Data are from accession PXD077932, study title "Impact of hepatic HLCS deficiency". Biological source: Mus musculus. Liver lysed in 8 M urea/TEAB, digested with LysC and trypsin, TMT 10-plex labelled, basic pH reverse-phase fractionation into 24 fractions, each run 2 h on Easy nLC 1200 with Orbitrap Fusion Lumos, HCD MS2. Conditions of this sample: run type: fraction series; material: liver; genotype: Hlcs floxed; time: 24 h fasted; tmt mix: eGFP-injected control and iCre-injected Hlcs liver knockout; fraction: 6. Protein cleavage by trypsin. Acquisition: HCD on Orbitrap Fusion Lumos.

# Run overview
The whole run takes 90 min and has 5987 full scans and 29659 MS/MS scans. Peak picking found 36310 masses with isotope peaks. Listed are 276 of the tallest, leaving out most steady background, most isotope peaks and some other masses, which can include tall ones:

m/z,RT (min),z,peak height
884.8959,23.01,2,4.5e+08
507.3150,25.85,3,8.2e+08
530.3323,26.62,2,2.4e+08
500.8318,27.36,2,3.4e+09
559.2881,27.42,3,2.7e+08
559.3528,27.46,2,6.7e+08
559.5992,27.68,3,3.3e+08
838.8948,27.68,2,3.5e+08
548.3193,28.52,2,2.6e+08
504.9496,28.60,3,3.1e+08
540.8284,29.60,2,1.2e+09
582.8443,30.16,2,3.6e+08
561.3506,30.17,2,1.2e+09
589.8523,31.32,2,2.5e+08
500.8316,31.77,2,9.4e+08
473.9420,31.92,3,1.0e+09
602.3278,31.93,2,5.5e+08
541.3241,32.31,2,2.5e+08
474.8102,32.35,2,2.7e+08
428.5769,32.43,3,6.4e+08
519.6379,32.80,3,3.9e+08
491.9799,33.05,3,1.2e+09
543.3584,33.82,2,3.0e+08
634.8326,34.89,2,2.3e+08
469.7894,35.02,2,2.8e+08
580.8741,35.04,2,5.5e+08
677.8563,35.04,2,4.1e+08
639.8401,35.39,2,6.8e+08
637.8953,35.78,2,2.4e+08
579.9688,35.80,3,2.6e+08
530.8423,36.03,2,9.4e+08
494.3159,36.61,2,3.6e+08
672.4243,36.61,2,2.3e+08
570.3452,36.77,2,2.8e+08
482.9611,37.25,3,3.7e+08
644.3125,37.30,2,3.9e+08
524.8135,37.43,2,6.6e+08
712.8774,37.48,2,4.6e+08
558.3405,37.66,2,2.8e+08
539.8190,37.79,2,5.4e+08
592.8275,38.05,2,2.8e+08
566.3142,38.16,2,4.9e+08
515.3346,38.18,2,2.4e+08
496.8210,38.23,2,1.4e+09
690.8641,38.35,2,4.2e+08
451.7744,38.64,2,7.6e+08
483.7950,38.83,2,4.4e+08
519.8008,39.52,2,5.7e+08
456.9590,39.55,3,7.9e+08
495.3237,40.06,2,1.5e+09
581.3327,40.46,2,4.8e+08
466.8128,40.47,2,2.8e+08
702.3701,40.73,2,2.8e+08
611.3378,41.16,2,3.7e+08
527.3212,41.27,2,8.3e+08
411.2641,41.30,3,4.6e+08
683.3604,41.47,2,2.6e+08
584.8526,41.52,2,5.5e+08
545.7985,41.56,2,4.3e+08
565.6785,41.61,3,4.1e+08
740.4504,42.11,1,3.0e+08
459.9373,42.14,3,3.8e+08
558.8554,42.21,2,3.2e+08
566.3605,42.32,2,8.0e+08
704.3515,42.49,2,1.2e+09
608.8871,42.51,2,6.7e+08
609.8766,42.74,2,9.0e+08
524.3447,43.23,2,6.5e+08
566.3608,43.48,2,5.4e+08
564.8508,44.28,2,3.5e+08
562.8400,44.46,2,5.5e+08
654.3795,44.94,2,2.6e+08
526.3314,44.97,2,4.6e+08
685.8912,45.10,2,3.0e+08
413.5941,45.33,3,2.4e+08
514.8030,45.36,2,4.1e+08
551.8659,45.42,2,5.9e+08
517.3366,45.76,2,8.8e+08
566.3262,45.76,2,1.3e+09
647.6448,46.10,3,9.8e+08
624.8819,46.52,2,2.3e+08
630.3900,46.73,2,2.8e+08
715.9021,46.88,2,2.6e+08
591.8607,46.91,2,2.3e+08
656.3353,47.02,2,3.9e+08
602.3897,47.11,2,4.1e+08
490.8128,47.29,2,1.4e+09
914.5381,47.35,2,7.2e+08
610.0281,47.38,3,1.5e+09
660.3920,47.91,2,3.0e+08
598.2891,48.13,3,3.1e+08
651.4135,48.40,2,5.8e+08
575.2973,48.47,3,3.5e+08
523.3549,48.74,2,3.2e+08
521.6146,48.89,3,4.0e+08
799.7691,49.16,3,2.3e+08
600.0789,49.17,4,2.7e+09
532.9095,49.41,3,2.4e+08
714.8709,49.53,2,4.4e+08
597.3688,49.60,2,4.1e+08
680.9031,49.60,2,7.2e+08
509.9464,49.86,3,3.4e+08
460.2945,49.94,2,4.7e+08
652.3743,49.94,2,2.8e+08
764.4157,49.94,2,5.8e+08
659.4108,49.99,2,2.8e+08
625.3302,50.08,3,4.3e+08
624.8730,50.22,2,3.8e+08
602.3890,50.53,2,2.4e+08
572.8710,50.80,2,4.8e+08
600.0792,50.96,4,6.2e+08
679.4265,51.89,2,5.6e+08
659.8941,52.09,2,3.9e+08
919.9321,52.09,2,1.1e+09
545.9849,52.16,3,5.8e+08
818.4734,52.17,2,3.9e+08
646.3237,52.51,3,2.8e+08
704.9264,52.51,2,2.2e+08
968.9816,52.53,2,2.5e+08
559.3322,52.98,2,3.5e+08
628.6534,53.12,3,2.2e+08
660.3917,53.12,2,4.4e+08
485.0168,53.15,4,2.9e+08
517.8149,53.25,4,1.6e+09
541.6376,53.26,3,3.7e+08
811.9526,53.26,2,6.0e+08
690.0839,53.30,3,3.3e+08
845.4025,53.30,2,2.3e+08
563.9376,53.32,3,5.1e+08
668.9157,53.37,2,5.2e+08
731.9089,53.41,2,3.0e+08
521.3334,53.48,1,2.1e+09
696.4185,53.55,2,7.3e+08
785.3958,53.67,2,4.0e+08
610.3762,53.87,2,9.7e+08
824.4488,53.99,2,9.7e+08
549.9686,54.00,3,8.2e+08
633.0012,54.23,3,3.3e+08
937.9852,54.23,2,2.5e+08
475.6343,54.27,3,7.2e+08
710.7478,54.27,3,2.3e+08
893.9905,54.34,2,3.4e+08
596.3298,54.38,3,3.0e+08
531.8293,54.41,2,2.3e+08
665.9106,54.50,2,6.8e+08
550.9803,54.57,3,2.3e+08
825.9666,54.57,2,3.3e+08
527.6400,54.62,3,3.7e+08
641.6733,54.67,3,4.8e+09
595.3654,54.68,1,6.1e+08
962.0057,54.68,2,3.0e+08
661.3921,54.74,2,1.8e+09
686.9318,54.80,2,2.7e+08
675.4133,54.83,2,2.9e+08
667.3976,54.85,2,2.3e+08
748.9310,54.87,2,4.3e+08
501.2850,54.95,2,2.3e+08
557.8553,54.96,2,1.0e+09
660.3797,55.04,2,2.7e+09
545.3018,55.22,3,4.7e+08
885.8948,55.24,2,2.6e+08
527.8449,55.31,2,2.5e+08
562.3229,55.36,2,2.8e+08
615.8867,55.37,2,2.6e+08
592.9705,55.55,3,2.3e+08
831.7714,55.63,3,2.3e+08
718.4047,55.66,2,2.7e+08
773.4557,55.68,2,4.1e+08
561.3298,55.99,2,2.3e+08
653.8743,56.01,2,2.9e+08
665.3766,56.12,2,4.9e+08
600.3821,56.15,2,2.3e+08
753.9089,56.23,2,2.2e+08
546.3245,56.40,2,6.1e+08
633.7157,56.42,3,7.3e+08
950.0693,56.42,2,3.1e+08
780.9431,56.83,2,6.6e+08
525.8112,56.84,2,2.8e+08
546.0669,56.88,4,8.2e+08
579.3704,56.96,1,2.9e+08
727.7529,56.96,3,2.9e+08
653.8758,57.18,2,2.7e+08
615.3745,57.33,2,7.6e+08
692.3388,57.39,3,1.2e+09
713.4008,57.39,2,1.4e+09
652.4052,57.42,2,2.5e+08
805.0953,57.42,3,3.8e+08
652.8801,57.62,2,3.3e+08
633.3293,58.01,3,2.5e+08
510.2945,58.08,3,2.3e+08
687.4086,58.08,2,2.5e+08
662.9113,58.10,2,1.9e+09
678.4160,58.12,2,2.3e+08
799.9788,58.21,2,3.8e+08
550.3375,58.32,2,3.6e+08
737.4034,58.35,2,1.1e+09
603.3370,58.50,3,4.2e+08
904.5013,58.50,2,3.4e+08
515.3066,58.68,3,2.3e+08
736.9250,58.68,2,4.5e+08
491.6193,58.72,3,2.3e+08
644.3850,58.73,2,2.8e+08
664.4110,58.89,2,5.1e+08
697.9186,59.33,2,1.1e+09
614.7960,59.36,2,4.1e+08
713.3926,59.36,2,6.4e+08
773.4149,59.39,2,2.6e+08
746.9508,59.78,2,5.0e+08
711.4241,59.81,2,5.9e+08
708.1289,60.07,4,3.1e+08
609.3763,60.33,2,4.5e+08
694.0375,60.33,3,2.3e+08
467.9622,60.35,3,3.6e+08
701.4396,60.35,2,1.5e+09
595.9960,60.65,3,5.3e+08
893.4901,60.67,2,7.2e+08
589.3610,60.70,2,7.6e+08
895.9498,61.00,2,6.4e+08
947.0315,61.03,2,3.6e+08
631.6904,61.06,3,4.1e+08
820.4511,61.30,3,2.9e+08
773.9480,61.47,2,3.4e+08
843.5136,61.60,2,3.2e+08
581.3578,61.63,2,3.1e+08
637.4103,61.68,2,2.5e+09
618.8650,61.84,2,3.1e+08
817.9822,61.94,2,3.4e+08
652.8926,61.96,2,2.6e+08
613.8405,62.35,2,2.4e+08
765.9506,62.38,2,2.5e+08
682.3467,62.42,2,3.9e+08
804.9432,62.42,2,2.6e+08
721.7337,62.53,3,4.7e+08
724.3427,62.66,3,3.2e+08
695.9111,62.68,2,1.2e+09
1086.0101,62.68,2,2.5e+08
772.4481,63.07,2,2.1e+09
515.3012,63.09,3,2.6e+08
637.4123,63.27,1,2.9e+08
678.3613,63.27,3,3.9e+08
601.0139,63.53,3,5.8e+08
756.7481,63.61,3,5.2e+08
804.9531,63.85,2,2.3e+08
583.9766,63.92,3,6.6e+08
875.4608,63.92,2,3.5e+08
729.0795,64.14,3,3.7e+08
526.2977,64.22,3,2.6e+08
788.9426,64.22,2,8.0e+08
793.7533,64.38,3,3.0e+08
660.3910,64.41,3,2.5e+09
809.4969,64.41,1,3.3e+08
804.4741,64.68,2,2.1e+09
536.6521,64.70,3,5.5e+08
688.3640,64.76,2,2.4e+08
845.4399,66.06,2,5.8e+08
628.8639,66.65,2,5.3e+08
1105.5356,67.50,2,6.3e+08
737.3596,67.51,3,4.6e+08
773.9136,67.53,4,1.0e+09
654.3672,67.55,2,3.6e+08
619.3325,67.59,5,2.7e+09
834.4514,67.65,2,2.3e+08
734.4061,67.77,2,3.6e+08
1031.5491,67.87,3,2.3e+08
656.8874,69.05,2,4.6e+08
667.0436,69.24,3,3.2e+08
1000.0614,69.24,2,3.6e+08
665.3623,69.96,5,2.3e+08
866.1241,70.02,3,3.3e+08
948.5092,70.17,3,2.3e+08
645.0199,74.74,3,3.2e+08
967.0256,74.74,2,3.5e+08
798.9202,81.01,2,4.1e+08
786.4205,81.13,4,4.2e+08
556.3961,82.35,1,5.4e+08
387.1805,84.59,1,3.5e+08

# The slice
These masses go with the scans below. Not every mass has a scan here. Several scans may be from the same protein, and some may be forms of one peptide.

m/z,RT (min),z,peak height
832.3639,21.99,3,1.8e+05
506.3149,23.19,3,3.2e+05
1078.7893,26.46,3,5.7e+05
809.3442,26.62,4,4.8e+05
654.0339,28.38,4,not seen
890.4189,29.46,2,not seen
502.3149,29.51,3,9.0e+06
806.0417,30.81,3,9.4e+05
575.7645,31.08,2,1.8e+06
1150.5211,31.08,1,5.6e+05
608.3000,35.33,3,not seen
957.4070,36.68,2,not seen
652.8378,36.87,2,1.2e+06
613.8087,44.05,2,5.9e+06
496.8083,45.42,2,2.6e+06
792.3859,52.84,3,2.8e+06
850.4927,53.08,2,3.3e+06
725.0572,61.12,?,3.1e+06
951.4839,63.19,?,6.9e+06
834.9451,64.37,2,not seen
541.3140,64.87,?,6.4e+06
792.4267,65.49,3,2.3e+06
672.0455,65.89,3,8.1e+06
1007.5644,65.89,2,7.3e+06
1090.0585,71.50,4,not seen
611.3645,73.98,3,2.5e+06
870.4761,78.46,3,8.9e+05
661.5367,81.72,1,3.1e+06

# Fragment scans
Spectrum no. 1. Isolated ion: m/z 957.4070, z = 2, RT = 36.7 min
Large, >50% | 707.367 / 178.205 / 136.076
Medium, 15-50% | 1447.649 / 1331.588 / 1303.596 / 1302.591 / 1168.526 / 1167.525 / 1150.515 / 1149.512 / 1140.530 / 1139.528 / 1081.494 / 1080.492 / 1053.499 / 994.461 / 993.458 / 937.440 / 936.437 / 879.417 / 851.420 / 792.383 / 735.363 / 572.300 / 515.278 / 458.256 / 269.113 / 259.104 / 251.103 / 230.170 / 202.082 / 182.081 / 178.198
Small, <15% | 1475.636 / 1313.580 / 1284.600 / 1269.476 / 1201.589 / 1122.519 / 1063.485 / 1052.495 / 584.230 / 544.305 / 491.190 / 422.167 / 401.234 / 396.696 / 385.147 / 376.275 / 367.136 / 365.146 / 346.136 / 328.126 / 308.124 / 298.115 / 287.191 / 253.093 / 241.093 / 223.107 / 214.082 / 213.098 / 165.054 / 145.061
Proposed peptides:
1. (+229.16)-GGGGGGYGSGGSSYGSGGGSY	99%
Source protein: Keratin, type II cytoskeletal 1 (KRT1, P04264, Homo sapiens) (or a close relative), a common contaminant
Peak identities: imm(Y) (136.076) | y1 (182.081) | int. GSG (202.082) | whole tag (230.170) | y2-H2O (251.103) | int. GSGG (259.104) | y2 (269.113) | b1 (287.191) | y3-H2O (308.124) | y4-H2O (365.146) | b3 (401.234) | y5-H2O (422.167) | b4 (458.256) | b5 (515.278) | a6 (544.305) | b6 (572.300) | y7 (584.230) | a7 (707.367) | b7 (735.363) | b8 (792.383) | a9 (851.420) | b9 (879.417) | b10 (936.437) | b10 iso1 (937.440) | b11 (993.458) | b11 iso1 (994.461) | a12 (1052.495) | a12 iso1 (1053.499) | b12 (1080.492) | a13 (1139.528) | a13 iso1 (1140.530) | b13-H2O (1149.512) | b13-H2O iso1 (1150.515) | b13 (1167.525)

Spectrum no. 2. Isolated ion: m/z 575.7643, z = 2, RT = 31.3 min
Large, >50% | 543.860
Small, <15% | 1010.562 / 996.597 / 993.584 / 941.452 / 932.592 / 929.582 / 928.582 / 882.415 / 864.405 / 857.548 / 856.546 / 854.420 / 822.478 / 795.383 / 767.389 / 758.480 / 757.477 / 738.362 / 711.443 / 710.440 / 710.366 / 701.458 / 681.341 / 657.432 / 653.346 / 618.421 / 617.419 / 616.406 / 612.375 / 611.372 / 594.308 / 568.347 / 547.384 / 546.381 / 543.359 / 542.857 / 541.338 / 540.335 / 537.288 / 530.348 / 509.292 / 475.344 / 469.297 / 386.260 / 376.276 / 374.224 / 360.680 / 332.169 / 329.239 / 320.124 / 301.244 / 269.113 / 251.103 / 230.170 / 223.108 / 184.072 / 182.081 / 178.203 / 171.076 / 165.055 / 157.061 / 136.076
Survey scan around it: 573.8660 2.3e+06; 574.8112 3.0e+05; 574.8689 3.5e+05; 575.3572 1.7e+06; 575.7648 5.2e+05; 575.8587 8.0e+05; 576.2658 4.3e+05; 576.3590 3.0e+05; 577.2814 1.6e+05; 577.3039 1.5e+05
Proposed peptides:
1. (+229.16)-GSYGSGGSSY	99%
Source protein: Keratin, type II cytoskeletal 1 (KRT1, P04264, Homo sapiens) (or a close relative), a common contaminant
Peak identities: imm(Y) (136.076) | y1 (182.081) | whole tag (230.170) | y2-H2O (251.103) | y2 (269.113) | b2 (374.224) | a3 (509.292) | b3 (537.288) | b4 (594.308) | a5 (653.346) | b5 (681.341) | a6 (710.366) | b6 (738.362) | a7 (767.389) | b7 (795.383) | a8 (854.420) | b8-H2O (864.405) | b8 (882.415)

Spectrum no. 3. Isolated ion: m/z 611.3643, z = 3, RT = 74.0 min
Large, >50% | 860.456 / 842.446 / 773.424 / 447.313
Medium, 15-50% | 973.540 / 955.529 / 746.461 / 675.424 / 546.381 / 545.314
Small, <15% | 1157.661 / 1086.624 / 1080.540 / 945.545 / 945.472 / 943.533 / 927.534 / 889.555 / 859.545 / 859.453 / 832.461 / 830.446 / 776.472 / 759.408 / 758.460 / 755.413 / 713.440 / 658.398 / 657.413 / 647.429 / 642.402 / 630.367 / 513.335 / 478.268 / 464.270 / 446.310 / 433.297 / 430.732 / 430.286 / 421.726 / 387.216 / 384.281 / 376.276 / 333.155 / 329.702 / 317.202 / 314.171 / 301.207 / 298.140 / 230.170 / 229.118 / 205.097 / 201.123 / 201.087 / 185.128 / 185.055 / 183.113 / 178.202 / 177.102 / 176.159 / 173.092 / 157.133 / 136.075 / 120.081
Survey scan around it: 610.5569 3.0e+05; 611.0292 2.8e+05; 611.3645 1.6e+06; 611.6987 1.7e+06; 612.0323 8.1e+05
Proposed peptides:
1. (+229.16)-SLDLDSIIAEVK(+229.16)A	99%
Source protein: Keratin, type II cytoskeletal 1 (KRT1, P04264, Homo sapiens) (or a close relative), a common contaminant
Peak identities: int. IA-CO (157.133) | int. AE-CO (173.092) | int. SI-H2O (183.113) | int. IA (185.128) | int. AE (201.087) | int. SI (201.123) | int. LD (229.118) | whole tag (230.170) | int. IAE (314.171) | b1 (317.202) | y4-NH3²⁺ (329.702) | b2 (430.286) | y2 (447.313) | b3 (545.314) | y3 (546.381) | y4-H2O (657.413) | b4 (658.398) | y4 (675.424) | y5 (746.461) | b5-H2O (755.413) | b5 (773.424) | a6 (832.461) | b6-H2O (842.446) | y6 (859.545) | b6 (860.456) | a7 (945.545) | b7-H2O (955.529) | b7 (973.540) | b8 (1086.624) | b9 (1157.661)

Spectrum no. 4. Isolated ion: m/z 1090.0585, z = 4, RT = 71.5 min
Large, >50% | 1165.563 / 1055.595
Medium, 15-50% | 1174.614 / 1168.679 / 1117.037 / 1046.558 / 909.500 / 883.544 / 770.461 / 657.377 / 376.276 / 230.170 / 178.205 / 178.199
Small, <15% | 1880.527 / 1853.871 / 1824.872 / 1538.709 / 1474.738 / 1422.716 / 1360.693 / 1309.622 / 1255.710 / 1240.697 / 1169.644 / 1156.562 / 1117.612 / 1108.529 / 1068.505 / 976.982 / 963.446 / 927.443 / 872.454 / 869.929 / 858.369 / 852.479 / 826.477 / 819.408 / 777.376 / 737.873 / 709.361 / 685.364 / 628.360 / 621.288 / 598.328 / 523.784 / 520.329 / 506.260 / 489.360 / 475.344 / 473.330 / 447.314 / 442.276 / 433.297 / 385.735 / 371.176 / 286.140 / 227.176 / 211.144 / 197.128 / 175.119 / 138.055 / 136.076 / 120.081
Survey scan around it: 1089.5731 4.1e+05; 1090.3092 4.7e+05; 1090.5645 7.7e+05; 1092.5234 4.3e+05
Proposed peptides:
1. (+229.16)-EALNIIGDISTSTVSTPVPPPVDDTWLQNTSGHSPTPQR	90%
Source protein: Dynamin-2 (Dnm2, P39054)
Peak identities: y1 (175.119) | int. PV (197.128) | int. II (227.176) | whole tag (230.170) | int. IGD (286.140) | int. PPPVD (506.260) | y5 (598.328) | int. PPPVDD (621.288) | b4 (657.377) | y6 (685.364) | b5 (770.461) | y21³⁺ (777.376) | b6 (883.544) | b8 (1055.595) | y19²⁺ (1068.505) | y20-NH3²⁺ (1108.529) | y20²⁺ (1117.037) | y21-H2O²⁺ (1156.562) | y21²⁺ (1165.563) | b9 (1168.679) | b10 (1255.710) | y12 (1309.622) | y13 (1422.716) | y16 (1824.872)

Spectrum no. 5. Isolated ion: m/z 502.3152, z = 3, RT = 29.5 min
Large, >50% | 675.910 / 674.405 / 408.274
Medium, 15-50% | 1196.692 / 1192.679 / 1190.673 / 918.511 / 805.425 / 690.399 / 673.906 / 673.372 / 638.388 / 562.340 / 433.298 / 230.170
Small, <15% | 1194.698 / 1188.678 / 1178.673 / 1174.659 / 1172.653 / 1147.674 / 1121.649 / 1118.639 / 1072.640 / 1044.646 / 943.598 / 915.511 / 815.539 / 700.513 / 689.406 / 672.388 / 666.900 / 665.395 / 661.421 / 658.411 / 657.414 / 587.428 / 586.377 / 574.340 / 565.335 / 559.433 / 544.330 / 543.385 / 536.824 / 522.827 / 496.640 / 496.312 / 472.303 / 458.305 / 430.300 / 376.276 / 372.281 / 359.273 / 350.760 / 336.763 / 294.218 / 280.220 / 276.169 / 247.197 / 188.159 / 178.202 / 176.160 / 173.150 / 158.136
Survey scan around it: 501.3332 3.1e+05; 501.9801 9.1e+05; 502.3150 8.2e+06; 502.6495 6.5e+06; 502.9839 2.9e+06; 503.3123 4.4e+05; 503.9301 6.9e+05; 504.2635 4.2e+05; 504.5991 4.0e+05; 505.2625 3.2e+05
Proposed peptides:
1. (+229.16)-K(+229.16)IDQEGK(+229.16)	99%
Source protein: Complex I assembly factor ACAD9, mitochondrial (Acad9, Q8JZN5)
Peak identities: whole tag (230.170) | b1²⁺ (294.218) | b2²⁺ (350.760) | y1 (376.276) | b3²⁺ (408.274) | y2 (433.298) | b4²⁺ (472.303) | precursor-H2O³⁺ (496.312) | precursor-NH3³⁺ (496.640) | b5²⁺ (536.824) | y3-H2O (544.330) | a1 (559.433) | y3 (562.340) | b6²⁺ (565.335) | b1 (587.428) | y4-H2O (672.388) | y4-NH3 (673.372) | y4 (690.399) | b2 (700.513) | y5 (805.425) | b3 (815.539) | y6 (918.511) | b4 (943.598) | a5 (1044.646) | b5 (1072.640)

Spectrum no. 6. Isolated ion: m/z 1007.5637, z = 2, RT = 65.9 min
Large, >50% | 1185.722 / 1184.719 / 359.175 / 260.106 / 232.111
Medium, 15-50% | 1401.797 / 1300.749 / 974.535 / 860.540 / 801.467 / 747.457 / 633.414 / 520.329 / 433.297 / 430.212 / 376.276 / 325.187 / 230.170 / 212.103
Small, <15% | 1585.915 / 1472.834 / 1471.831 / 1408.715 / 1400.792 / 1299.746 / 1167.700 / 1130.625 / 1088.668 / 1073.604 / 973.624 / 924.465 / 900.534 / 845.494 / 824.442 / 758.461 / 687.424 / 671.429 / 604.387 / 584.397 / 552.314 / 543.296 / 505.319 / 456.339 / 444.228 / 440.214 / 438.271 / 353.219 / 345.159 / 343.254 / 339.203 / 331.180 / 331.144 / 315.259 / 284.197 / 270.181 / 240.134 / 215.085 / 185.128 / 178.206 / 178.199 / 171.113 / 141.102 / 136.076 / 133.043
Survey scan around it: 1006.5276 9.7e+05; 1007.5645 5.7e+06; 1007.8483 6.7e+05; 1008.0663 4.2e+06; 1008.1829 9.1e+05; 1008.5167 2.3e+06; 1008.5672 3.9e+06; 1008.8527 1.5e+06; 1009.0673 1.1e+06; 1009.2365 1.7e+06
Proposed peptides:
1. C(+57.02)VVALATDPNILNLSGK(+229.16)	99%
Source protein: Dehydrogenase/reductase SDR family member 1 (Dhrs1, Q99L04)
Peak identities: a1 (133.043) | int. VA (171.113) | int. AL (185.128) | int. PN (212.103) | whole tag (230.170) | a2 (232.111) | b2 (260.106) | int. VVA (270.181) | int. VAL (284.197) | int. PNI (325.187) | a3 (331.180) | b3 (359.175) | y1 (376.276) | b4 (430.212) | y2 (433.297) | int. PNIL (438.271) | int. DPNI (440.214) | y3 (520.329) | b5 (543.296) | int. PNILN (552.314) | y4 (633.414) | y5 (747.457) | y6 (860.540) | y7 (973.624) | y9-NH3 (1167.700) | y9 (1184.719) | y10 (1299.746) | y11 (1400.792) | y12 (1471.831)

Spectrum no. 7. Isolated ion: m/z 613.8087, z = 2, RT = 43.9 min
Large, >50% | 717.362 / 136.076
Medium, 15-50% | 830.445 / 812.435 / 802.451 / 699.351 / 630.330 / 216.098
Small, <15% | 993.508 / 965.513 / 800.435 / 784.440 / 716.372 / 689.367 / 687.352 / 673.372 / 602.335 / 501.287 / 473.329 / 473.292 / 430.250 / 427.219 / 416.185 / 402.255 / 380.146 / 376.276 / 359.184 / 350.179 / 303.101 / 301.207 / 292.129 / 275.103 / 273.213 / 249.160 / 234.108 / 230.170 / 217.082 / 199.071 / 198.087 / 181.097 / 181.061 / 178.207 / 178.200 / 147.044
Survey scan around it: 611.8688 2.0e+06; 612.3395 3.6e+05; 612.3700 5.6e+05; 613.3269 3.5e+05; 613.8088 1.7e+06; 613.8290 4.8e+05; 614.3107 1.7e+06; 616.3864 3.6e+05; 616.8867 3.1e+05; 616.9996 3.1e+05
Proposed peptides:
1. (+229.16)-AEAESLYQS	99%
Source protein: Keratin, type II cytoskeletal 1 (KRT1, P04264, Homo sapiens) (or a close relative), a common contaminant
Peak identities: imm(Y) (136.076) | y2-H2O (216.098) | y2-NH3 (217.082) | whole tag (230.170) | y2 (234.108) | a1 (273.213) | int. YQ (292.129) | b1 (301.207) | y3-NH3 (380.146) | a2 (402.255) | b2 (430.250) | a3 (473.292) | b3 (501.287) | a4 (602.335) | b4 (630.330) | a5 (689.367) | b5-H2O (699.351) | b5 (717.362) | a6 (802.451) | b6-H2O (812.435) | b6 (830.445) | a7 (965.513) | b7 (993.508)

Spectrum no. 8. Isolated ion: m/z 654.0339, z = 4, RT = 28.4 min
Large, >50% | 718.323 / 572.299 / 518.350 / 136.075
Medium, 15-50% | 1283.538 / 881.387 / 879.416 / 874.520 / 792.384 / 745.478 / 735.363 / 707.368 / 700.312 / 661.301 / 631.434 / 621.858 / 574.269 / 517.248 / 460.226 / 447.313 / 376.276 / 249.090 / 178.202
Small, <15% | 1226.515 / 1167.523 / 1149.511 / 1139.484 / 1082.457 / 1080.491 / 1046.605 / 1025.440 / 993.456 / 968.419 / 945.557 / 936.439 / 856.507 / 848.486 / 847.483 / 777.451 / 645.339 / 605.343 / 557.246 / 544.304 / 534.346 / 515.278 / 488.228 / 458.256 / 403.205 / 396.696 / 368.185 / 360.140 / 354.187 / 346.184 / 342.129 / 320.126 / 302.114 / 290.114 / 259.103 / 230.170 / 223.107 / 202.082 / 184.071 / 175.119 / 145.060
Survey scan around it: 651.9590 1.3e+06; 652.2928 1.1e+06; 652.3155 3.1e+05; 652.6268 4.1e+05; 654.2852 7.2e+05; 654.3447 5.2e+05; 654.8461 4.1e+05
Relative to scan 1, this peptide measures about 699.31 Da heavier. The peaks in common include that scan's b6, b7, b8, b9, b10, b11, b12 and b13. Moved by the same mass: that scan's y1 to 881.387 (y11 here), y2 to 968.419 (y12 here), y7 to 1283.538 (y17 here).
Proposed peptides:
1. (+229.16)-GGGGGGYGSGGSSYGSGGGSYGSGGGGGGGR	99%
Source protein: Keratin, type II cytoskeletal 1 (KRT1, P04264, Homo sapiens) (or a close relative), a common contaminant
Peak identities: imm(Y) (136.075) | int. GS (145.060) | y1 (175.119) | int. GSG-H2O (184.071) | int. GSG (202.082) | whole tag (230.170) | int. GSGG (259.103) | y4 (346.184) | y5 (403.205) | b4 (458.256) | y6 (460.226) | b5 (515.278) | y7 (517.248) | a6 (544.304) | y8-NH3 (557.246) | b6 (572.299) | y8 (574.269) | y9 (661.301) | y10-H2O (700.312) | a7 (707.368) | y10 (718.323) | b7 (735.363) | b8 (792.384) | b9 (879.416) | y11 (881.387) | b10 (936.439) | y12 (968.419) | b11 (993.456) | y13 (1025.440) | b12 (1080.491) | y14 (1082.457) | y15 (1139.484) | b13-H2O (1149.511) | b13 (1167.523) | y16 (1226.515) | y17 (1283.538)

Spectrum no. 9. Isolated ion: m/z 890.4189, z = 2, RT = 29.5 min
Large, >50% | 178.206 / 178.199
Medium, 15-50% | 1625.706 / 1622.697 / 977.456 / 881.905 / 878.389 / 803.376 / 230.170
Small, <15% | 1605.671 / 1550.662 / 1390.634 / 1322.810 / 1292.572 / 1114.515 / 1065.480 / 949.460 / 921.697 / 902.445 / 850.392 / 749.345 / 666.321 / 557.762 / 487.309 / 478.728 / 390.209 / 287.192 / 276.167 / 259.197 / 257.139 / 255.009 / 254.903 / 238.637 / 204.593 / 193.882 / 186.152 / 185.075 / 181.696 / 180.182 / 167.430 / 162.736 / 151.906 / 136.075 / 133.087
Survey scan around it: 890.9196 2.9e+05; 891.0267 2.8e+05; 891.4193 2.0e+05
Proposed peptides:
1. (+229.16)-GSNTC(+57.02)EVHFENTR	99%
Source protein: Complex I assembly factor ACAD9, mitochondrial (Acad9, Q8JZN5)
Peak identities: whole tag (230.170) | a1 (259.197) | y2 (276.167) | b1 (287.192) | y3 (390.209) | b8²⁺ (557.762) | y5 (666.321) | b5 (749.345) | y6 (803.376) | a6 (850.392) | b6 (878.389) | precursor-NH3²⁺ (881.905) | y7 (902.445) | a7 (949.460) | b7 (977.456) | b8 (1114.515) | y10 (1292.572) | b10 (1390.634)

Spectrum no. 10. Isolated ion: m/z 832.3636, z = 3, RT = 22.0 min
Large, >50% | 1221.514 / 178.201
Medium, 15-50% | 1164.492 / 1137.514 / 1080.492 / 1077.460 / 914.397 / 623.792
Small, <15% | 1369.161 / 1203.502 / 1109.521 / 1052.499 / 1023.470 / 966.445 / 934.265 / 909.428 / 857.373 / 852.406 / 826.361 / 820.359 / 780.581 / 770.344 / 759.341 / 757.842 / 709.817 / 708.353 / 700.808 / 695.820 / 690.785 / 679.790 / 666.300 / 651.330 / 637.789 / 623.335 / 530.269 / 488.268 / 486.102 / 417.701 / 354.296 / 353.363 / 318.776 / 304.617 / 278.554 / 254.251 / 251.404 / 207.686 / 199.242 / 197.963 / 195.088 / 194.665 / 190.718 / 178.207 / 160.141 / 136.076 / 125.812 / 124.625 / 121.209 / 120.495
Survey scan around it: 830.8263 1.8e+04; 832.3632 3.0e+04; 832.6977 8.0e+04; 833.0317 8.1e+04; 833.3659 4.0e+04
Proposed peptides:
1. (+229.16)-GGGSYGSGGGGGGHGSYGSGSSSGGYR	99%
Source protein: Keratin, type II cytoskeletal 1 (KRT1, P04264, Homo sapiens) (or a close relative), a common contaminant
Peak identities: imm(Y) (136.076) | int. GH (195.088) | b4 (488.268) | a5 (623.335) | b14²⁺ (637.789) | b5 (651.330) | b15²⁺ (666.300) | y14²⁺ (679.790) | b16-H2O²⁺ (700.808) | b6 (708.353) | b16²⁺ (709.817) | y8 (770.344) | precursor-H2O³⁺ (826.361) | b8 (852.406) | y9 (857.373) | b9 (909.428) | y10 (914.397) | b10 (966.445) | b11 (1023.470) | a12 (1052.499) | y11 (1077.460) | b12 (1080.492) | a13 (1109.521) | b13 (1137.514) | y12 (1164.492) | y13-H2O (1203.502) | y13 (1221.514)

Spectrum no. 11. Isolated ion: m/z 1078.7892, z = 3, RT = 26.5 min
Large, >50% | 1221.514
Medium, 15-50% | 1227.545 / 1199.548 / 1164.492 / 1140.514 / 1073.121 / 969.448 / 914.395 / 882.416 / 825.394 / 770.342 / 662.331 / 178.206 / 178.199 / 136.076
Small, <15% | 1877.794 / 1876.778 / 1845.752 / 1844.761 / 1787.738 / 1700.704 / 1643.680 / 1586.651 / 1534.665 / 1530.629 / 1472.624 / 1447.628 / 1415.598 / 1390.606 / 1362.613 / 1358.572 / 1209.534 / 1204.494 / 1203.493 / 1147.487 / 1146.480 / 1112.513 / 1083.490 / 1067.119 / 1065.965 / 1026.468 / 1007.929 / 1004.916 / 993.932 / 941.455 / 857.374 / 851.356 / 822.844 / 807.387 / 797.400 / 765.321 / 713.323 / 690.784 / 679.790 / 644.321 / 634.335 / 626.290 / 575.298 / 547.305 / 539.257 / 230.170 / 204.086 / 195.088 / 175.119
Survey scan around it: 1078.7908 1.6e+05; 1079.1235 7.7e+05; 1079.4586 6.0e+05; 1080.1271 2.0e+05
Relative to scan 10, this peptide measures about 739.28 Da heavier. Recurring here: scan 10's y8, y9, y10, y12, y13 and y14²⁺. Shifted by that mass: scan 10's b4 to 1227.545 (b13 here), b5 to 1390.606 (b14 here), b6 to 1447.628 (b15 here), b13 to 1876.778 (b22 here).
Proposed peptides:
1. (+229.16)-GSGGSSYGSGGGSYGSGGGGGGHGSYGSGSSSGGYR	99%
Source protein: Keratin, type II cytoskeletal 1 (KRT1, P04264, Homo sapiens) (or a close relative), a common contaminant
Peak identities: imm(Y) (136.076) | y1 (175.119) | int. GH (195.088) | whole tag (230.170) | y5 (539.257) | a5 (547.305) | b5 (575.298) | y6 (626.290) | a6 (634.335) | b6-H2O (644.321) | b6 (662.331) | y14²⁺ (679.790) | y7 (713.323) | y17²⁺ (765.321) | y8 (770.342) | a7 (797.400) | b7-H2O (807.387) | b7 (825.394) | y9 (857.374) | b8 (882.416) | y10 (914.395) | a9 (941.455) | b9 (969.448) | b10 (1026.468) | precursor-NH3³⁺ (1073.121) | b11 (1083.490) | a12 (1112.513) | b12 (1140.514) | y12-H2O (1146.480) | y12 (1164.492) | a13 (1199.548) | y13-H2O (1203.493) | y13-NH3 (1204.494) | b13-H2O (1209.534) | y13 (1221.514) | b13 (1227.545) | y14 (1358.572) | a14 (1362.613) | b14 (1390.606) | y15 (1415.598) | b15 (1447.628) | y16 (1472.624) | b35²⁺ (1530.629) | b16 (1534.665) | y18 (1586.651) | y19 (1643.680) | y20 (1700.704) | y21 (1787.738) | y22 (1844.761) | y22 iso1 (1845.752) | b22 (1876.778) | b22 iso1 (1877.794)

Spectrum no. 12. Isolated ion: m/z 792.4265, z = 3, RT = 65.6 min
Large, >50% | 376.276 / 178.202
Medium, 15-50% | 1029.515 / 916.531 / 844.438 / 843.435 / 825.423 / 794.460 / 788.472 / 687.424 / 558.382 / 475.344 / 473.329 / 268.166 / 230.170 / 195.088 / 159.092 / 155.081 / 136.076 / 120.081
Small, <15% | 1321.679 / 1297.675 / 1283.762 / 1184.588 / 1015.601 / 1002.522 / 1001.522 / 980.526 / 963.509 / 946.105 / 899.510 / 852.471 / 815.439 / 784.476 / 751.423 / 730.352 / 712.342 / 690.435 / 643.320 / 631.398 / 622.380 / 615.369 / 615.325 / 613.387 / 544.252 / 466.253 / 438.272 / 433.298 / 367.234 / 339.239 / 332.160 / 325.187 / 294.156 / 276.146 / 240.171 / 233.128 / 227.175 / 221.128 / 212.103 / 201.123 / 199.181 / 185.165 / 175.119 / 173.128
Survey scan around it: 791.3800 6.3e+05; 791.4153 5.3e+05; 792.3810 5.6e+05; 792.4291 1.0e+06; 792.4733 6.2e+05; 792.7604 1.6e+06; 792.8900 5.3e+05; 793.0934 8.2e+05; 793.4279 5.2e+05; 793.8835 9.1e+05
Proposed peptides:
1. HGVSYVSLWPGLVQTEM(+15.99)VK(+229.16)	99%
Source protein: Dehydrogenase/reductase SDR family member 1 (Dhrs1, Q99L04)
Peak identities: imm(Y) (136.076) | imm(W) (159.092) | b2 (195.088) | whole tag (230.170) | int. PGL (268.166) | b3-H2O (276.146) | b3 (294.156) | int. PGLV (367.234) | y1 (376.276) | y2 (475.344) | b5 (544.252) | y3-CH4SO (558.382) | a6 (615.325) | y3 (622.380) | b6 (643.320) | y4-CH4SO (687.424) | b7-H2O (712.342) | b7 (730.352) | y4 (751.423) | y5-CH4SO (788.472) | a8 (815.439) | b8-H2O (825.423) | b8 (843.435) | y5 (852.471) | y6-CH4SO (916.531) | y6-NH3 (963.509) | y6 (980.526) | a9 (1001.522) | a9 iso1 (1002.522) | y7-CH4SO (1015.601) | b9 (1029.515)

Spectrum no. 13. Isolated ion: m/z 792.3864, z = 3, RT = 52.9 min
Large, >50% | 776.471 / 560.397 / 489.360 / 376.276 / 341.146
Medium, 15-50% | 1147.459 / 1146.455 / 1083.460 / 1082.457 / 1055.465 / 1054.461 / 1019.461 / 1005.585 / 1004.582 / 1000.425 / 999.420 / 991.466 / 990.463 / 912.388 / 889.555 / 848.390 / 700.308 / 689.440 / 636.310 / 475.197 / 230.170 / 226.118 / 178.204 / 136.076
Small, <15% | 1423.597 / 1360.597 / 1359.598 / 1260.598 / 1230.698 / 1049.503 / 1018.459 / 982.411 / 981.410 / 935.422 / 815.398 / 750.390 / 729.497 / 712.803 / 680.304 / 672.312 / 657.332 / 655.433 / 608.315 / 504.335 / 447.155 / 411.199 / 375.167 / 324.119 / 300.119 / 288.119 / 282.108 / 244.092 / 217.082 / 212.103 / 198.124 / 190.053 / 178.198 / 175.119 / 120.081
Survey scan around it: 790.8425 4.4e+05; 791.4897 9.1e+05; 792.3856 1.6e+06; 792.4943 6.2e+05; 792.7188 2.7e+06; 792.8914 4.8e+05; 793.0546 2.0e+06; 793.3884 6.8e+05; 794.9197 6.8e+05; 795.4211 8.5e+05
Proposed peptides:
1. (+42.01)-M(+15.99)ERPQPDSM(+15.99)PQDLSEALK(+229.16)	99%
Source protein: Heme oxygenase 1 (Hmox1, P14901)
Peak identities: b1 (190.053) | int. PQ-CO (198.124) | int. SE (217.082) | int. PQ (226.118) | whole tag (230.170) | int. QD (244.092) | int. PDS-H2O (282.108) | int. SEA (288.119) | int. PDS (300.119) | int. QPD (341.146) | y1 (376.276) | b3-CH4SO (411.199) | int. PDSM(+15.99) (447.155) | b3 (475.197) | y2 (489.360) | y3 (560.397) | b5-CH4SO (636.310) | a5 (672.312) | y4 (689.440) | b5 (700.308) | y5 (776.471) | b7-CH4SO (848.390) | y6 (889.555) | b7 (912.388) | b8-CH4SO (935.422) | b8-H2O (981.410) | b8-H2O iso1 (982.411) | b8 (999.420) | b8 iso1 (1000.425) | y7 (1004.582) | y7 iso1 (1005.585) | b9-CH4SO (1082.457) | b9-CH4SO iso1 (1083.460) | b9 (1146.455)

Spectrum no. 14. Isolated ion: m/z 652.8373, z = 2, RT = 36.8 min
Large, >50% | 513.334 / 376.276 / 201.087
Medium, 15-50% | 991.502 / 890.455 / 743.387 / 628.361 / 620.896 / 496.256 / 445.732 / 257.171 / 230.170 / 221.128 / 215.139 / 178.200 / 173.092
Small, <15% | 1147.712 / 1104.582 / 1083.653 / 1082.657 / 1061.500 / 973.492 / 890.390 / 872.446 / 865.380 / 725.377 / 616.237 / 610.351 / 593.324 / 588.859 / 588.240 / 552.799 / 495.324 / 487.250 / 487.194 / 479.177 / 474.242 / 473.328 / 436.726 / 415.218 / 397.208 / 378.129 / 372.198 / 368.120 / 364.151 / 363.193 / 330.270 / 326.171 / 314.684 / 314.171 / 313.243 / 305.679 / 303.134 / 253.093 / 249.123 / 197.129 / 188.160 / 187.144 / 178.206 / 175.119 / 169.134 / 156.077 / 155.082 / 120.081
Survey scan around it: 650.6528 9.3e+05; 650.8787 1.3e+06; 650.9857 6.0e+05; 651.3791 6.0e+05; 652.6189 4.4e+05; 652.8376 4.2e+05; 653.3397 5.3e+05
Proposed peptides:
1. AEITFDDHK(+229.16)	99%
Source protein: Filamin-B (Flnb, Q80X90)
Peak identities: imm(F) (120.081) | a2 (173.092) | int. IT-CO (187.144) | int. IT-H2O (197.129) | b2 (201.087) | int. IT (215.139) | int. TF-CO (221.128) | whole tag (230.170) | int. TF (249.123) | int. DH (253.093) | b3 (314.171) | y4-H2O²⁺ (363.193) | int. TFD (364.151) | int. DDH (368.120) | y4²⁺ (372.198) | y1 (376.276) | int. FDD (378.129) | b4-H2O (397.208) | b4 (415.218) | y5-H2O²⁺ (436.726) | y5²⁺ (445.732) | int. TFDD (479.177) | y6-H2O²⁺ (487.250) | y2-H2O (495.324) | y6²⁺ (496.256) | y2 (513.334) | y7²⁺ (552.799) | y3-H2O (610.351) | y3 (628.361) | y4-H2O (725.377) | y4 (743.387) | y5-H2O (872.446) | y5 (890.455) | y6-H2O (973.492) | y6 (991.502) | y7 (1104.582)

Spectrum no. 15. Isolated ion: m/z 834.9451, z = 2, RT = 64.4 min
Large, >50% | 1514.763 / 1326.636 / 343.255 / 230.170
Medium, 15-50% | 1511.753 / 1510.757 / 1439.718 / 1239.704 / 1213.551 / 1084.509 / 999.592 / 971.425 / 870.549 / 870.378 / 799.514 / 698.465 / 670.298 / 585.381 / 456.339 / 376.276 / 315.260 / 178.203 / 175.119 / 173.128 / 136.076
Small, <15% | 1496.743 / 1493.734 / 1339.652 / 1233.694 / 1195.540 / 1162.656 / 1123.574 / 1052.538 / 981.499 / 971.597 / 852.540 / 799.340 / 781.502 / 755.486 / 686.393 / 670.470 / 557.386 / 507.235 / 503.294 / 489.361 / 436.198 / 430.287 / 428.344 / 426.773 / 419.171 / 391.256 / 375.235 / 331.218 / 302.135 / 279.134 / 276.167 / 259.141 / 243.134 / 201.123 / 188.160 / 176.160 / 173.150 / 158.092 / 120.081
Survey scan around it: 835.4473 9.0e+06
Proposed peptides:
1. (+229.16)-LIELTAEYAC(+57.02)TR	99%
Source protein: Complex I assembly factor ACAD9, mitochondrial (Acad9, Q8JZN5)
Peak identities: imm(Y) (136.076) | y1-NH3 (158.092) | y1 (175.119) | whole tag (230.170) | int. IE (243.134) | y2-NH3 (259.141) | y2 (276.167) | int. TAE (302.135) | a1 (315.260) | b1 (343.255) | y3-NH3 (419.171) | a2 (428.344) | y3 (436.198) | b2 (456.339) | y4 (507.235) | a3 (557.386) | b3 (585.381) | y5 (670.298) | a4 (670.470) | b4 (698.465) | b5-H2O (781.502) | y6 (799.340) | b5 (799.514) | b6-H2O (852.540) | y7 (870.378) | b6 (870.549) | y8 (971.425) | a7 (971.597) | b7 (999.592) | y9 (1084.509) | b8 (1162.656) | y10-H2O (1195.540) | y10 (1213.551) | b9 (1233.694) | y11 (1326.636)

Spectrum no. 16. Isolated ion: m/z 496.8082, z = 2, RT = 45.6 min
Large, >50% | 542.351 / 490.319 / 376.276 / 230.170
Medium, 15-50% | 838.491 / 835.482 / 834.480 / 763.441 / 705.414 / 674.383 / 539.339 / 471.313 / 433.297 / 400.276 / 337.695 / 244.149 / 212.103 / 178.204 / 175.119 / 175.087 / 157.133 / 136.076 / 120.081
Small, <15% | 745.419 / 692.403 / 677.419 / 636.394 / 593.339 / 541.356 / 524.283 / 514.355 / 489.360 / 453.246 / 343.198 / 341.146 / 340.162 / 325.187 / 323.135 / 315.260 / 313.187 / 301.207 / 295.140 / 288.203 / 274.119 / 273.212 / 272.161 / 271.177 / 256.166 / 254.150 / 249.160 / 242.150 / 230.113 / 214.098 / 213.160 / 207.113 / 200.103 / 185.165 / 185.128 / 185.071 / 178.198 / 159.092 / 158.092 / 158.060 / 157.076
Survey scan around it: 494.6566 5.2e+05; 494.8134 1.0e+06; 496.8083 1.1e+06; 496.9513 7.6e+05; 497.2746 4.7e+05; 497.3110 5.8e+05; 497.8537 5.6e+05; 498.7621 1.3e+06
Proposed peptides:
1. (+229.16)-AVAAYLR	98%
Source protein: UDP-N-acetylglucosamine--peptide N-acetylglucosaminyltransferase 110 kDa subunit (Ogt, Q8CGY8)
Peak identities: imm(Y) (136.076) | y1-NH3 (158.092) | y1 (175.119) | whole tag (230.170) | int. VAA (242.150) | y2-NH3 (271.177) | a1 (273.212) | y2 (288.203) | b1 (301.207) | b2 (400.276) | b3 (471.313) | a4 (514.355) | b4 (542.351) | y5 (593.339) | a5 (677.419) | y6 (692.403) | b5 (705.414)

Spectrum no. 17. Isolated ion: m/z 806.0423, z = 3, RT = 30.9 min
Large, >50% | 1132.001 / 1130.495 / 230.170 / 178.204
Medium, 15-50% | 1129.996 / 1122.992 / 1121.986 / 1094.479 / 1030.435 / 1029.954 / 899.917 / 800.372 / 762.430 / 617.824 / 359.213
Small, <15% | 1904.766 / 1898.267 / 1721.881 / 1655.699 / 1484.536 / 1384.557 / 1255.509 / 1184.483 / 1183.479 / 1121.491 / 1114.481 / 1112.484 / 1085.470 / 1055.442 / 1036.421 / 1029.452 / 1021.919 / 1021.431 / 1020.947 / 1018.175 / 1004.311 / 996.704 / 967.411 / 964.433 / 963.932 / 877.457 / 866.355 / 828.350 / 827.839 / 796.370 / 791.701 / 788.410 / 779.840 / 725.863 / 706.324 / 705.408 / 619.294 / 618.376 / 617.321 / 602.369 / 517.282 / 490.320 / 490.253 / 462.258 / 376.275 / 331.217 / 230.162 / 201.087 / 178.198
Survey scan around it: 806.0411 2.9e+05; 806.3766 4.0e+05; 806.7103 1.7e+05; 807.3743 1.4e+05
Proposed peptides:
1. (+229.16)-EMESC(+57.02)TSEAERDGSGANK(+229.16)	99%
Source protein: Proline dehydrogenase 1, mitochondrial (Prodh, Q9WU79)
Peak identities: whole tag (230.170) | a1 (331.217) | b1 (359.213) | y1 (376.275) | a2 (462.258) | b2 (490.253) | y2 (490.320) | y8²⁺ (517.282) | y10²⁺ (617.321) | y10²⁺ iso1 (617.824) | y4 (618.376) | b3 (619.294) | y5 (705.408) | b4 (706.324) | y6 (762.430) | precursor-NH3³⁺ (800.372) | b12²⁺ (827.839) | b5 (866.355) | y7 (877.457) | y16²⁺ (963.932) | y16²⁺ iso1 (964.433) | b6 (967.411) | y17-NH3²⁺ (1020.947) | y17²⁺ (1029.452) | b7-H2O (1036.421) | b8 (1183.479) | b8 iso1 (1184.483)

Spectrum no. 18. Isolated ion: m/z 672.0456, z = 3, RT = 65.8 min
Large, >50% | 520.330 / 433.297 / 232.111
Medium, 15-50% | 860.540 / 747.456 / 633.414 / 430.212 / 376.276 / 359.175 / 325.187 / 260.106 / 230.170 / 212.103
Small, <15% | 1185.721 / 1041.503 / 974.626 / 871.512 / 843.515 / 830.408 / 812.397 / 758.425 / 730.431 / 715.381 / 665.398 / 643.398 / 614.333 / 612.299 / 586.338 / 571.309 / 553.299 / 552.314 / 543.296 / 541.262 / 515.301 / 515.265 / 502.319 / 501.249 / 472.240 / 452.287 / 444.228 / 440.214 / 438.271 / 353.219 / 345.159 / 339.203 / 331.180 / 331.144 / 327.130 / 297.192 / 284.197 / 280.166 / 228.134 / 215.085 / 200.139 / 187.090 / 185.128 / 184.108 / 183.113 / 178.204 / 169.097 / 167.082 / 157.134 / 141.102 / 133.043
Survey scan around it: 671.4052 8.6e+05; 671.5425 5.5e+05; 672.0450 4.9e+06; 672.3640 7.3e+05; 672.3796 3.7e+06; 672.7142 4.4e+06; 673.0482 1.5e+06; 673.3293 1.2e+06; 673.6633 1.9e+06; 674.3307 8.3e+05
The same neutral mass as scan 6, in a different charge state and at about the same time. Recurring here: that scan's b4, b5, y1, y2, y3, y4, y5 and y6.
Proposed peptides:
1. C(+57.02)VVALATDPNILNLSGK(+229.16)	99%
Source protein: Dehydrogenase/reductase SDR family member 1 (Dhrs1, Q99L04)
Peak identities: a1 (133.043) | int. AL-CO (157.134) | int. PN-CO (184.108) | int. AL (185.128) | int. NI-CO (200.139) | int. PN (212.103) | int. NI (228.134) | whole tag (230.170) | a2 (232.111) | b2 (260.106) | int. VAL (284.197) | int. PNI (325.187) | int. DPN (327.130) | a3 (331.180) | b3 (359.175) | y1 (376.276) | b4 (430.212) | y2 (433.297) | int. PNIL (438.271) | int. DPNI (440.214) | y3-H2O (502.319) | a5 (515.301) | y3 (520.330) | b5 (543.296) | int. PNILN (552.314) | a6 (586.338) | b6 (614.333) | y4 (633.414) | int. PNILNL (665.398) | b7 (715.381) | y5-NH3 (730.431) | y5 (747.456) | b8-H2O (812.397) | b8 (830.408) | y6-NH3 (843.515) | y6 (860.540) | b10 (1041.503)

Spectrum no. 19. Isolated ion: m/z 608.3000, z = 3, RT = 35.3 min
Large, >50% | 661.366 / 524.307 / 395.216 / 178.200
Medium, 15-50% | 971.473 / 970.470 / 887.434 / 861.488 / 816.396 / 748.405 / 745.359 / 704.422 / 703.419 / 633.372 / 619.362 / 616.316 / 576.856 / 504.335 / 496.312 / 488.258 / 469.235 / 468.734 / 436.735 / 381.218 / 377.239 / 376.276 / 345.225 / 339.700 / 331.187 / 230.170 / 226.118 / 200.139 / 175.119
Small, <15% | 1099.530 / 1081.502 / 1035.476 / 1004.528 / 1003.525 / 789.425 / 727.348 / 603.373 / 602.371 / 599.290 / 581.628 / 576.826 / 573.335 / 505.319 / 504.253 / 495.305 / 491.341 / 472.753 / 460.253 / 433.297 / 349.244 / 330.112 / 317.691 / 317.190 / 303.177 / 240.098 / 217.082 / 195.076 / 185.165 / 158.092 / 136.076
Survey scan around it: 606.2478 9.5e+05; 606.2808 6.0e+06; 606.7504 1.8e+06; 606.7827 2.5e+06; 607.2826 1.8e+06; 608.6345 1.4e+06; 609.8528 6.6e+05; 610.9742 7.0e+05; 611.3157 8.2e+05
Proposed peptides:
1. (+229.16)-FFHQM(+15.99)AAEQGQAGR	99%
Source protein: Proline dehydrogenase 1, mitochondrial (Prodh, Q9WU79)
Peak identities: y1-NH3 (158.092) | y1 (175.119) | whole tag (230.170) | y3 (303.177) | b3²⁺ (331.187) | a1 (349.244) | b1 (377.239) | b4²⁺ (395.216) | b5²⁺ (468.734) | b5²⁺ iso1 (469.235) | y5 (488.258) | a2 (496.312) | b6²⁺ (504.253) | b2 (524.307) | y6-NH3 (599.290) | y6 (616.316) | a3 (633.372) | b3 (661.366) | y7-H2O (727.348) | y7 (745.359) | b4 (789.425) | y8 (816.396) | y9 (887.434) | y10-CH4SO (970.470) | y10-CH4SO iso1 (971.473)

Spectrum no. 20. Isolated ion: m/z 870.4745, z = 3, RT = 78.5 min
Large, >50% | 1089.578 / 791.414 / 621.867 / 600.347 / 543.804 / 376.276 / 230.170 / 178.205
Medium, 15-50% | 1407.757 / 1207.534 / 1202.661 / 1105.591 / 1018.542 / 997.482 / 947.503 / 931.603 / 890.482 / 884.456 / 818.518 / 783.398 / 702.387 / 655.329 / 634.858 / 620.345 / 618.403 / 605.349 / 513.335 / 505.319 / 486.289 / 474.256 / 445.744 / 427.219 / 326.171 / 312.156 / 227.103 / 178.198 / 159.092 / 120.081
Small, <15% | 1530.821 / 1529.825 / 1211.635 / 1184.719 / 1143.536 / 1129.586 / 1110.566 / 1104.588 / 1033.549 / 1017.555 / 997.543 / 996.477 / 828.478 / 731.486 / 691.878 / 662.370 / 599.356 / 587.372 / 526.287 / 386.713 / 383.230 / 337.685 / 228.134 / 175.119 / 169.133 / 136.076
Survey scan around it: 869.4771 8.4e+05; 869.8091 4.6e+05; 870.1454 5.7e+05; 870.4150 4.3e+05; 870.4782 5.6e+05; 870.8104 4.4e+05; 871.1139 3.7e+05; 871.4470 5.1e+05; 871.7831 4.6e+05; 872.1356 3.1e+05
Proposed peptides:
1. (+229.16)-DLFGEVGAALPVDVLTYDEK(+229.16)	99%
Source protein: Ribonuclease P protein subunit p14 (Rpp14, Q9CQH8)
Peak identities: imm(F) (120.081) | imm(Y) (136.076) | int. VGA (228.134) | whole tag (230.170) | int. PVD (312.156) | y1 (376.276) | y2 (505.319) | b3 (605.349) | y3 (620.345) | b4 (662.370) | b5 (791.414) | y5 (884.456) | b6 (890.482) | b7 (947.503) | y6 (997.543) | b8 (1018.542) | b9 (1089.578) | b10 (1202.661) | y8 (1211.635) | y10 (1407.757)
Likely also present: (+229.16)-YFDQVDISNGLDWSLDHK(+229.16), 3+, precursor 870.78. Ions: y2 (513.335) | b3 (655.329) | y5 (828.478) | b6 (997.482) | b7 (1110.566) | y7 (1129.586)

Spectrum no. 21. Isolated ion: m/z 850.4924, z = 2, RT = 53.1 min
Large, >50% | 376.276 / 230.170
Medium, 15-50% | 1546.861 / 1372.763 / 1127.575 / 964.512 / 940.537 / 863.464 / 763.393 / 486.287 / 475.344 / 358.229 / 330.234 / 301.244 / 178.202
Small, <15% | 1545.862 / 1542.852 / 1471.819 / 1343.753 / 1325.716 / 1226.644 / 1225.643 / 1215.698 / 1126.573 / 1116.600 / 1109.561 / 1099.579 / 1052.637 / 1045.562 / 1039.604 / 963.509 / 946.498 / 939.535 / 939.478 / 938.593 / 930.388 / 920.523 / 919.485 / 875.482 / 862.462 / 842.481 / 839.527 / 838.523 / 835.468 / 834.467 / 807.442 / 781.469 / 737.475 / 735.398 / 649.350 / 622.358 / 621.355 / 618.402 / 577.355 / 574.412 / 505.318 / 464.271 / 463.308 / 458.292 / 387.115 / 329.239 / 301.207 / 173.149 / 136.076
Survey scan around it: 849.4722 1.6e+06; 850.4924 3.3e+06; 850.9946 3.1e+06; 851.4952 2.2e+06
Proposed peptides:
1. (+229.16)-QQYNVTYVVK(+229.16)	99%
Source protein: Filamin-B (Flnb, Q80X90)
Peak identities: imm(Y) (136.076) | whole tag (230.170) | a1 (330.234) | b1 (358.229) | y1 (376.276) | a2 (458.292) | y2 (475.344) | b2 (486.287) | y3 (574.412) | a3 (621.355) | b3 (649.350) | a4 (735.398) | y4 (737.475) | b4 (763.393) | a5 (834.467) | y5 (838.523) | y5 iso1 (839.527) | b5 (862.462) | b5 iso1 (863.464) | b6 (963.509) | b7 (1126.573) | b8 (1225.643)

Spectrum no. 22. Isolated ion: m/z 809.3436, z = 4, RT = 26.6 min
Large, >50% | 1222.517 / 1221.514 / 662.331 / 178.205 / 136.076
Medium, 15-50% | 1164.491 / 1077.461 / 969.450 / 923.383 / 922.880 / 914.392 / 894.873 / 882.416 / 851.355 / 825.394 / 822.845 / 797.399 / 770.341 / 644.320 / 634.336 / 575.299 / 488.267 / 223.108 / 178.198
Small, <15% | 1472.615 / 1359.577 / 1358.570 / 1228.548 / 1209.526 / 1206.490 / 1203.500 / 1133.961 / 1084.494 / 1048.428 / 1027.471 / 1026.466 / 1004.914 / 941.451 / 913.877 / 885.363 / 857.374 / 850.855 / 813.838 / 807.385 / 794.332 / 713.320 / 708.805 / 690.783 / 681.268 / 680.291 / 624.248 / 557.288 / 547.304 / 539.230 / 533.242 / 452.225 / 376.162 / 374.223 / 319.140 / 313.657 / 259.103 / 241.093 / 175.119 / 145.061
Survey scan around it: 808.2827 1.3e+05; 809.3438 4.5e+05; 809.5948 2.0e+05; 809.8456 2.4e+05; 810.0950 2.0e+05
Same neutral mass as scan 11, at another charge and at about the same time. Shared peaks include scan 11's y7, y8, y9, y10, y12, y13, y14 and y16.
Proposed peptides:
1. (+229.16)-GSGGSSYGSGGGSYGSGGGGGGHGSYGSGSSSGGYR	99%
Source protein: Keratin, type II cytoskeletal 1 (KRT1, P04264, Homo sapiens) (or a close relative), a common contaminant
Peak identities: imm(Y) (136.076) | int. SG (145.061) | y1 (175.119) | int. GSGG (259.103) | b2 (374.223) | y4 (452.225) | b4 (488.267) | y11²⁺ (539.230) | a5 (547.304) | b5-H2O (557.288) | b5 (575.299) | a6 (634.336) | b6-H2O (644.320) | b6 (662.331) | y7 (713.320) | y8 (770.341) | a7 (797.399) | b7-H2O (807.385) | b7 (825.394) | y20²⁺ (850.855) | y20²⁺ iso1 (851.355) | y9 (857.374) | b8 (882.416) | y21-H2O²⁺ (885.363) | y22-H2O²⁺ (913.877) | y10 (914.392) | y22²⁺ (922.880) | y22²⁺ iso1 (923.383) | a9 (941.451) | b9 (969.450) | b10 (1026.466) | y11 (1077.461) | y12 (1164.491) | y13-H2O (1203.500) | b13-H2O (1209.526) | y13 (1221.514) | y13 iso1 (1222.517) | y14 (1358.570) | y14 iso1 (1359.577) | y16 (1472.615)

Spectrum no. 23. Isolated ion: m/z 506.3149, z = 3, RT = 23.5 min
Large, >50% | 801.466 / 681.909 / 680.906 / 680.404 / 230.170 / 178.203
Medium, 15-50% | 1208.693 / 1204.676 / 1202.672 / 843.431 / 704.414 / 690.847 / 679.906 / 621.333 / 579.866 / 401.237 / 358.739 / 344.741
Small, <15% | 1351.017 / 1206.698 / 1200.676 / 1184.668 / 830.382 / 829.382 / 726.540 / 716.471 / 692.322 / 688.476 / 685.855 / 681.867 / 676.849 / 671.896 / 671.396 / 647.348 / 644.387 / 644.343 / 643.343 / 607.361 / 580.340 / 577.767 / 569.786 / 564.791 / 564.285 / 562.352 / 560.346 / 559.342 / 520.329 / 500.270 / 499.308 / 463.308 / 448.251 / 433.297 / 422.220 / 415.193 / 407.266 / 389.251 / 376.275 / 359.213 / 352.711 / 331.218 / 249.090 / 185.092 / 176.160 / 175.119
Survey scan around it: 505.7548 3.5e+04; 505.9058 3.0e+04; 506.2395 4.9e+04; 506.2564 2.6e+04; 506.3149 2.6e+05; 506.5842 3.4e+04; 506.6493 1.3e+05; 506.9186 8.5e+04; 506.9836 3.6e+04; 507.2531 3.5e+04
Proposed peptides:
1. (+229.16)-EK(+229.16)PPSSGK(+229.16)	99%
Source protein: Target of rapamycin complex 2 subunit MAPKAP1 (Mapkap1, Q8BKH7)
Peak identities: whole tag (230.170) | a1 (331.218) | y5²⁺ (352.711) | b2²⁺ (358.739) | b1 (359.213) | y1 (376.275) | y6²⁺ (401.237) | b3²⁺ (407.266) | y2 (433.297) | b5²⁺ (499.308) | y3 (520.329) | y7²⁺ (579.866) | y4 (607.361) | a2 (688.476) | y5 (704.414) | b2 (716.471) | y6 (801.466)

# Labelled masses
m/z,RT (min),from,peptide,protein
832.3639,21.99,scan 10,(+229.16)-GGGSYGSGGGGGGHGSYGSGSSSGGYR,"KRT1 of Homo sapiens (or a close relative), a contaminant"
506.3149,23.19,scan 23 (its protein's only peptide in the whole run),(+229.16)-EK(+229.16)PPSSGK(+229.16),Mapkap1 (rests on one peptide)
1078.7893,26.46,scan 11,(+229.16)-GSGGSSYGSGGGSYGSGGGGGGHGSYGSGSSSGGYR,"KRT1 of Homo sapiens (or a close relative), a contaminant"
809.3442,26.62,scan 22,(+229.16)-GSGGSSYGSGGGSYGSGGGGGGHGSYGSGSSSGGYR,"KRT1 of Homo sapiens (or a close relative), a contaminant"
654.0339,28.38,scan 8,(+229.16)-GGGGGGYGSGGSSYGSGGGSYGSGGGGGGGR,"KRT1 of Homo sapiens (or a close relative), a contaminant"
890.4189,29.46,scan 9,(+229.16)-GSNTC(+57.02)EVHFENTR,Acad9
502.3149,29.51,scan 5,(+229.16)-K(+229.16)IDQEGK(+229.16),Acad9
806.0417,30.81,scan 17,(+229.16)-EMESC(+57.02)TSEAERDGSGANK(+229.16),Prodh
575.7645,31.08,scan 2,(+229.16)-GSYGSGGSSY,"KRT1 of Homo sapiens (or a close relative), a contaminant"
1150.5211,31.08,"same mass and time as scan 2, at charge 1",(+229.16)-GSYGSGGSSY,"KRT1 of Homo sapiens (or a close relative), a contaminant"
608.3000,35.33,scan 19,(+229.16)-FFHQM(+15.99)AAEQGQAGR,Prodh
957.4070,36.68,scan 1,(+229.16)-GGGGGGYGSGGSSYGSGGGSY,"KRT1 of Homo sapiens (or a close relative), a contaminant"
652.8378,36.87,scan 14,AEITFDDHK(+229.16),Flnb
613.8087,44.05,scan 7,(+229.16)-AEAESLYQS,"KRT1 of Homo sapiens (or a close relative), a contaminant"
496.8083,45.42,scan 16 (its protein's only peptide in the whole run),(+229.16)-AVAAYLR,Ogt (rests on one peptide)
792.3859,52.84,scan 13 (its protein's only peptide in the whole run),(+42.01)-M(+15.99)ERPQPDSM(+15.99)PQDLSEALK(+229.16),Hmox1 (rests on one peptide)
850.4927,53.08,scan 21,(+229.16)-QQYNVTYVVK(+229.16),Flnb
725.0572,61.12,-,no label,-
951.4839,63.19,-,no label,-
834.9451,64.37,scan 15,(+229.16)-LIELTAEYAC(+57.02)TR,Acad9
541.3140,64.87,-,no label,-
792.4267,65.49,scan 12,HGVSYVSLWPGLVQTEM(+15.99)VK(+229.16),Dhrs1
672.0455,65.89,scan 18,C(+57.02)VVALATDPNILNLSGK(+229.16),Dhrs1
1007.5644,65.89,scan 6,C(+57.02)VVALATDPNILNLSGK(+229.16),Dhrs1
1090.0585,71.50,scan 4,(+229.16)-EALNIIGDISTSTVSTPVPPPVDDTWLQNTSGHSPTPQR,Dnm2
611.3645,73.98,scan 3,(+229.16)-SLDLDSIIAEVK(+229.16)A,"KRT1 of Homo sapiens (or a close relative), a contaminant"
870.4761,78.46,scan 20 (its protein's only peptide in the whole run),(+229.16)-DLFGEVGAALPVDVLTYDEK(+229.16),Rpp14 (rests on one peptide)
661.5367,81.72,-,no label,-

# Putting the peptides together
- Scans 1, 2, 3, 7, 8, 10, 11 and 22: 7 peptides of Keratin, type II cytoskeletal 1 (KRT1, P04264, Homo sapiens), a common contaminant. These scans cover residues 344-356, 367-375 and 519-588 of its 644 residues. 1 of the peptides could also come from a close relative.
- Scans 5, 9 and 15: 3 peptides of Complex I assembly factor ACAD9, mitochondrial (Acad9, Q8JZN5). These scans cover residues 90-96, 271-283 and 322-333 of its 625 residues.
- Scans 6, 12 and 18: 2 peptides of Dehydrogenase/reductase SDR family member 1 (Dhrs1, Q99L04). These scans cover residues 184-202 and 235-251 of its 313 residues.
- Scans 14 and 21: 2 peptides of Filamin-B (Flnb, Q80X90). These scans cover residues 2236-2244 and 2567-2576 of its 2602 residues.
- Scans 17 and 19: 2 peptides of Proline dehydrogenase 1, mitochondrial (Prodh, Q9WU79). These scans cover residues 158-175 and 256-269 of its 599 residues.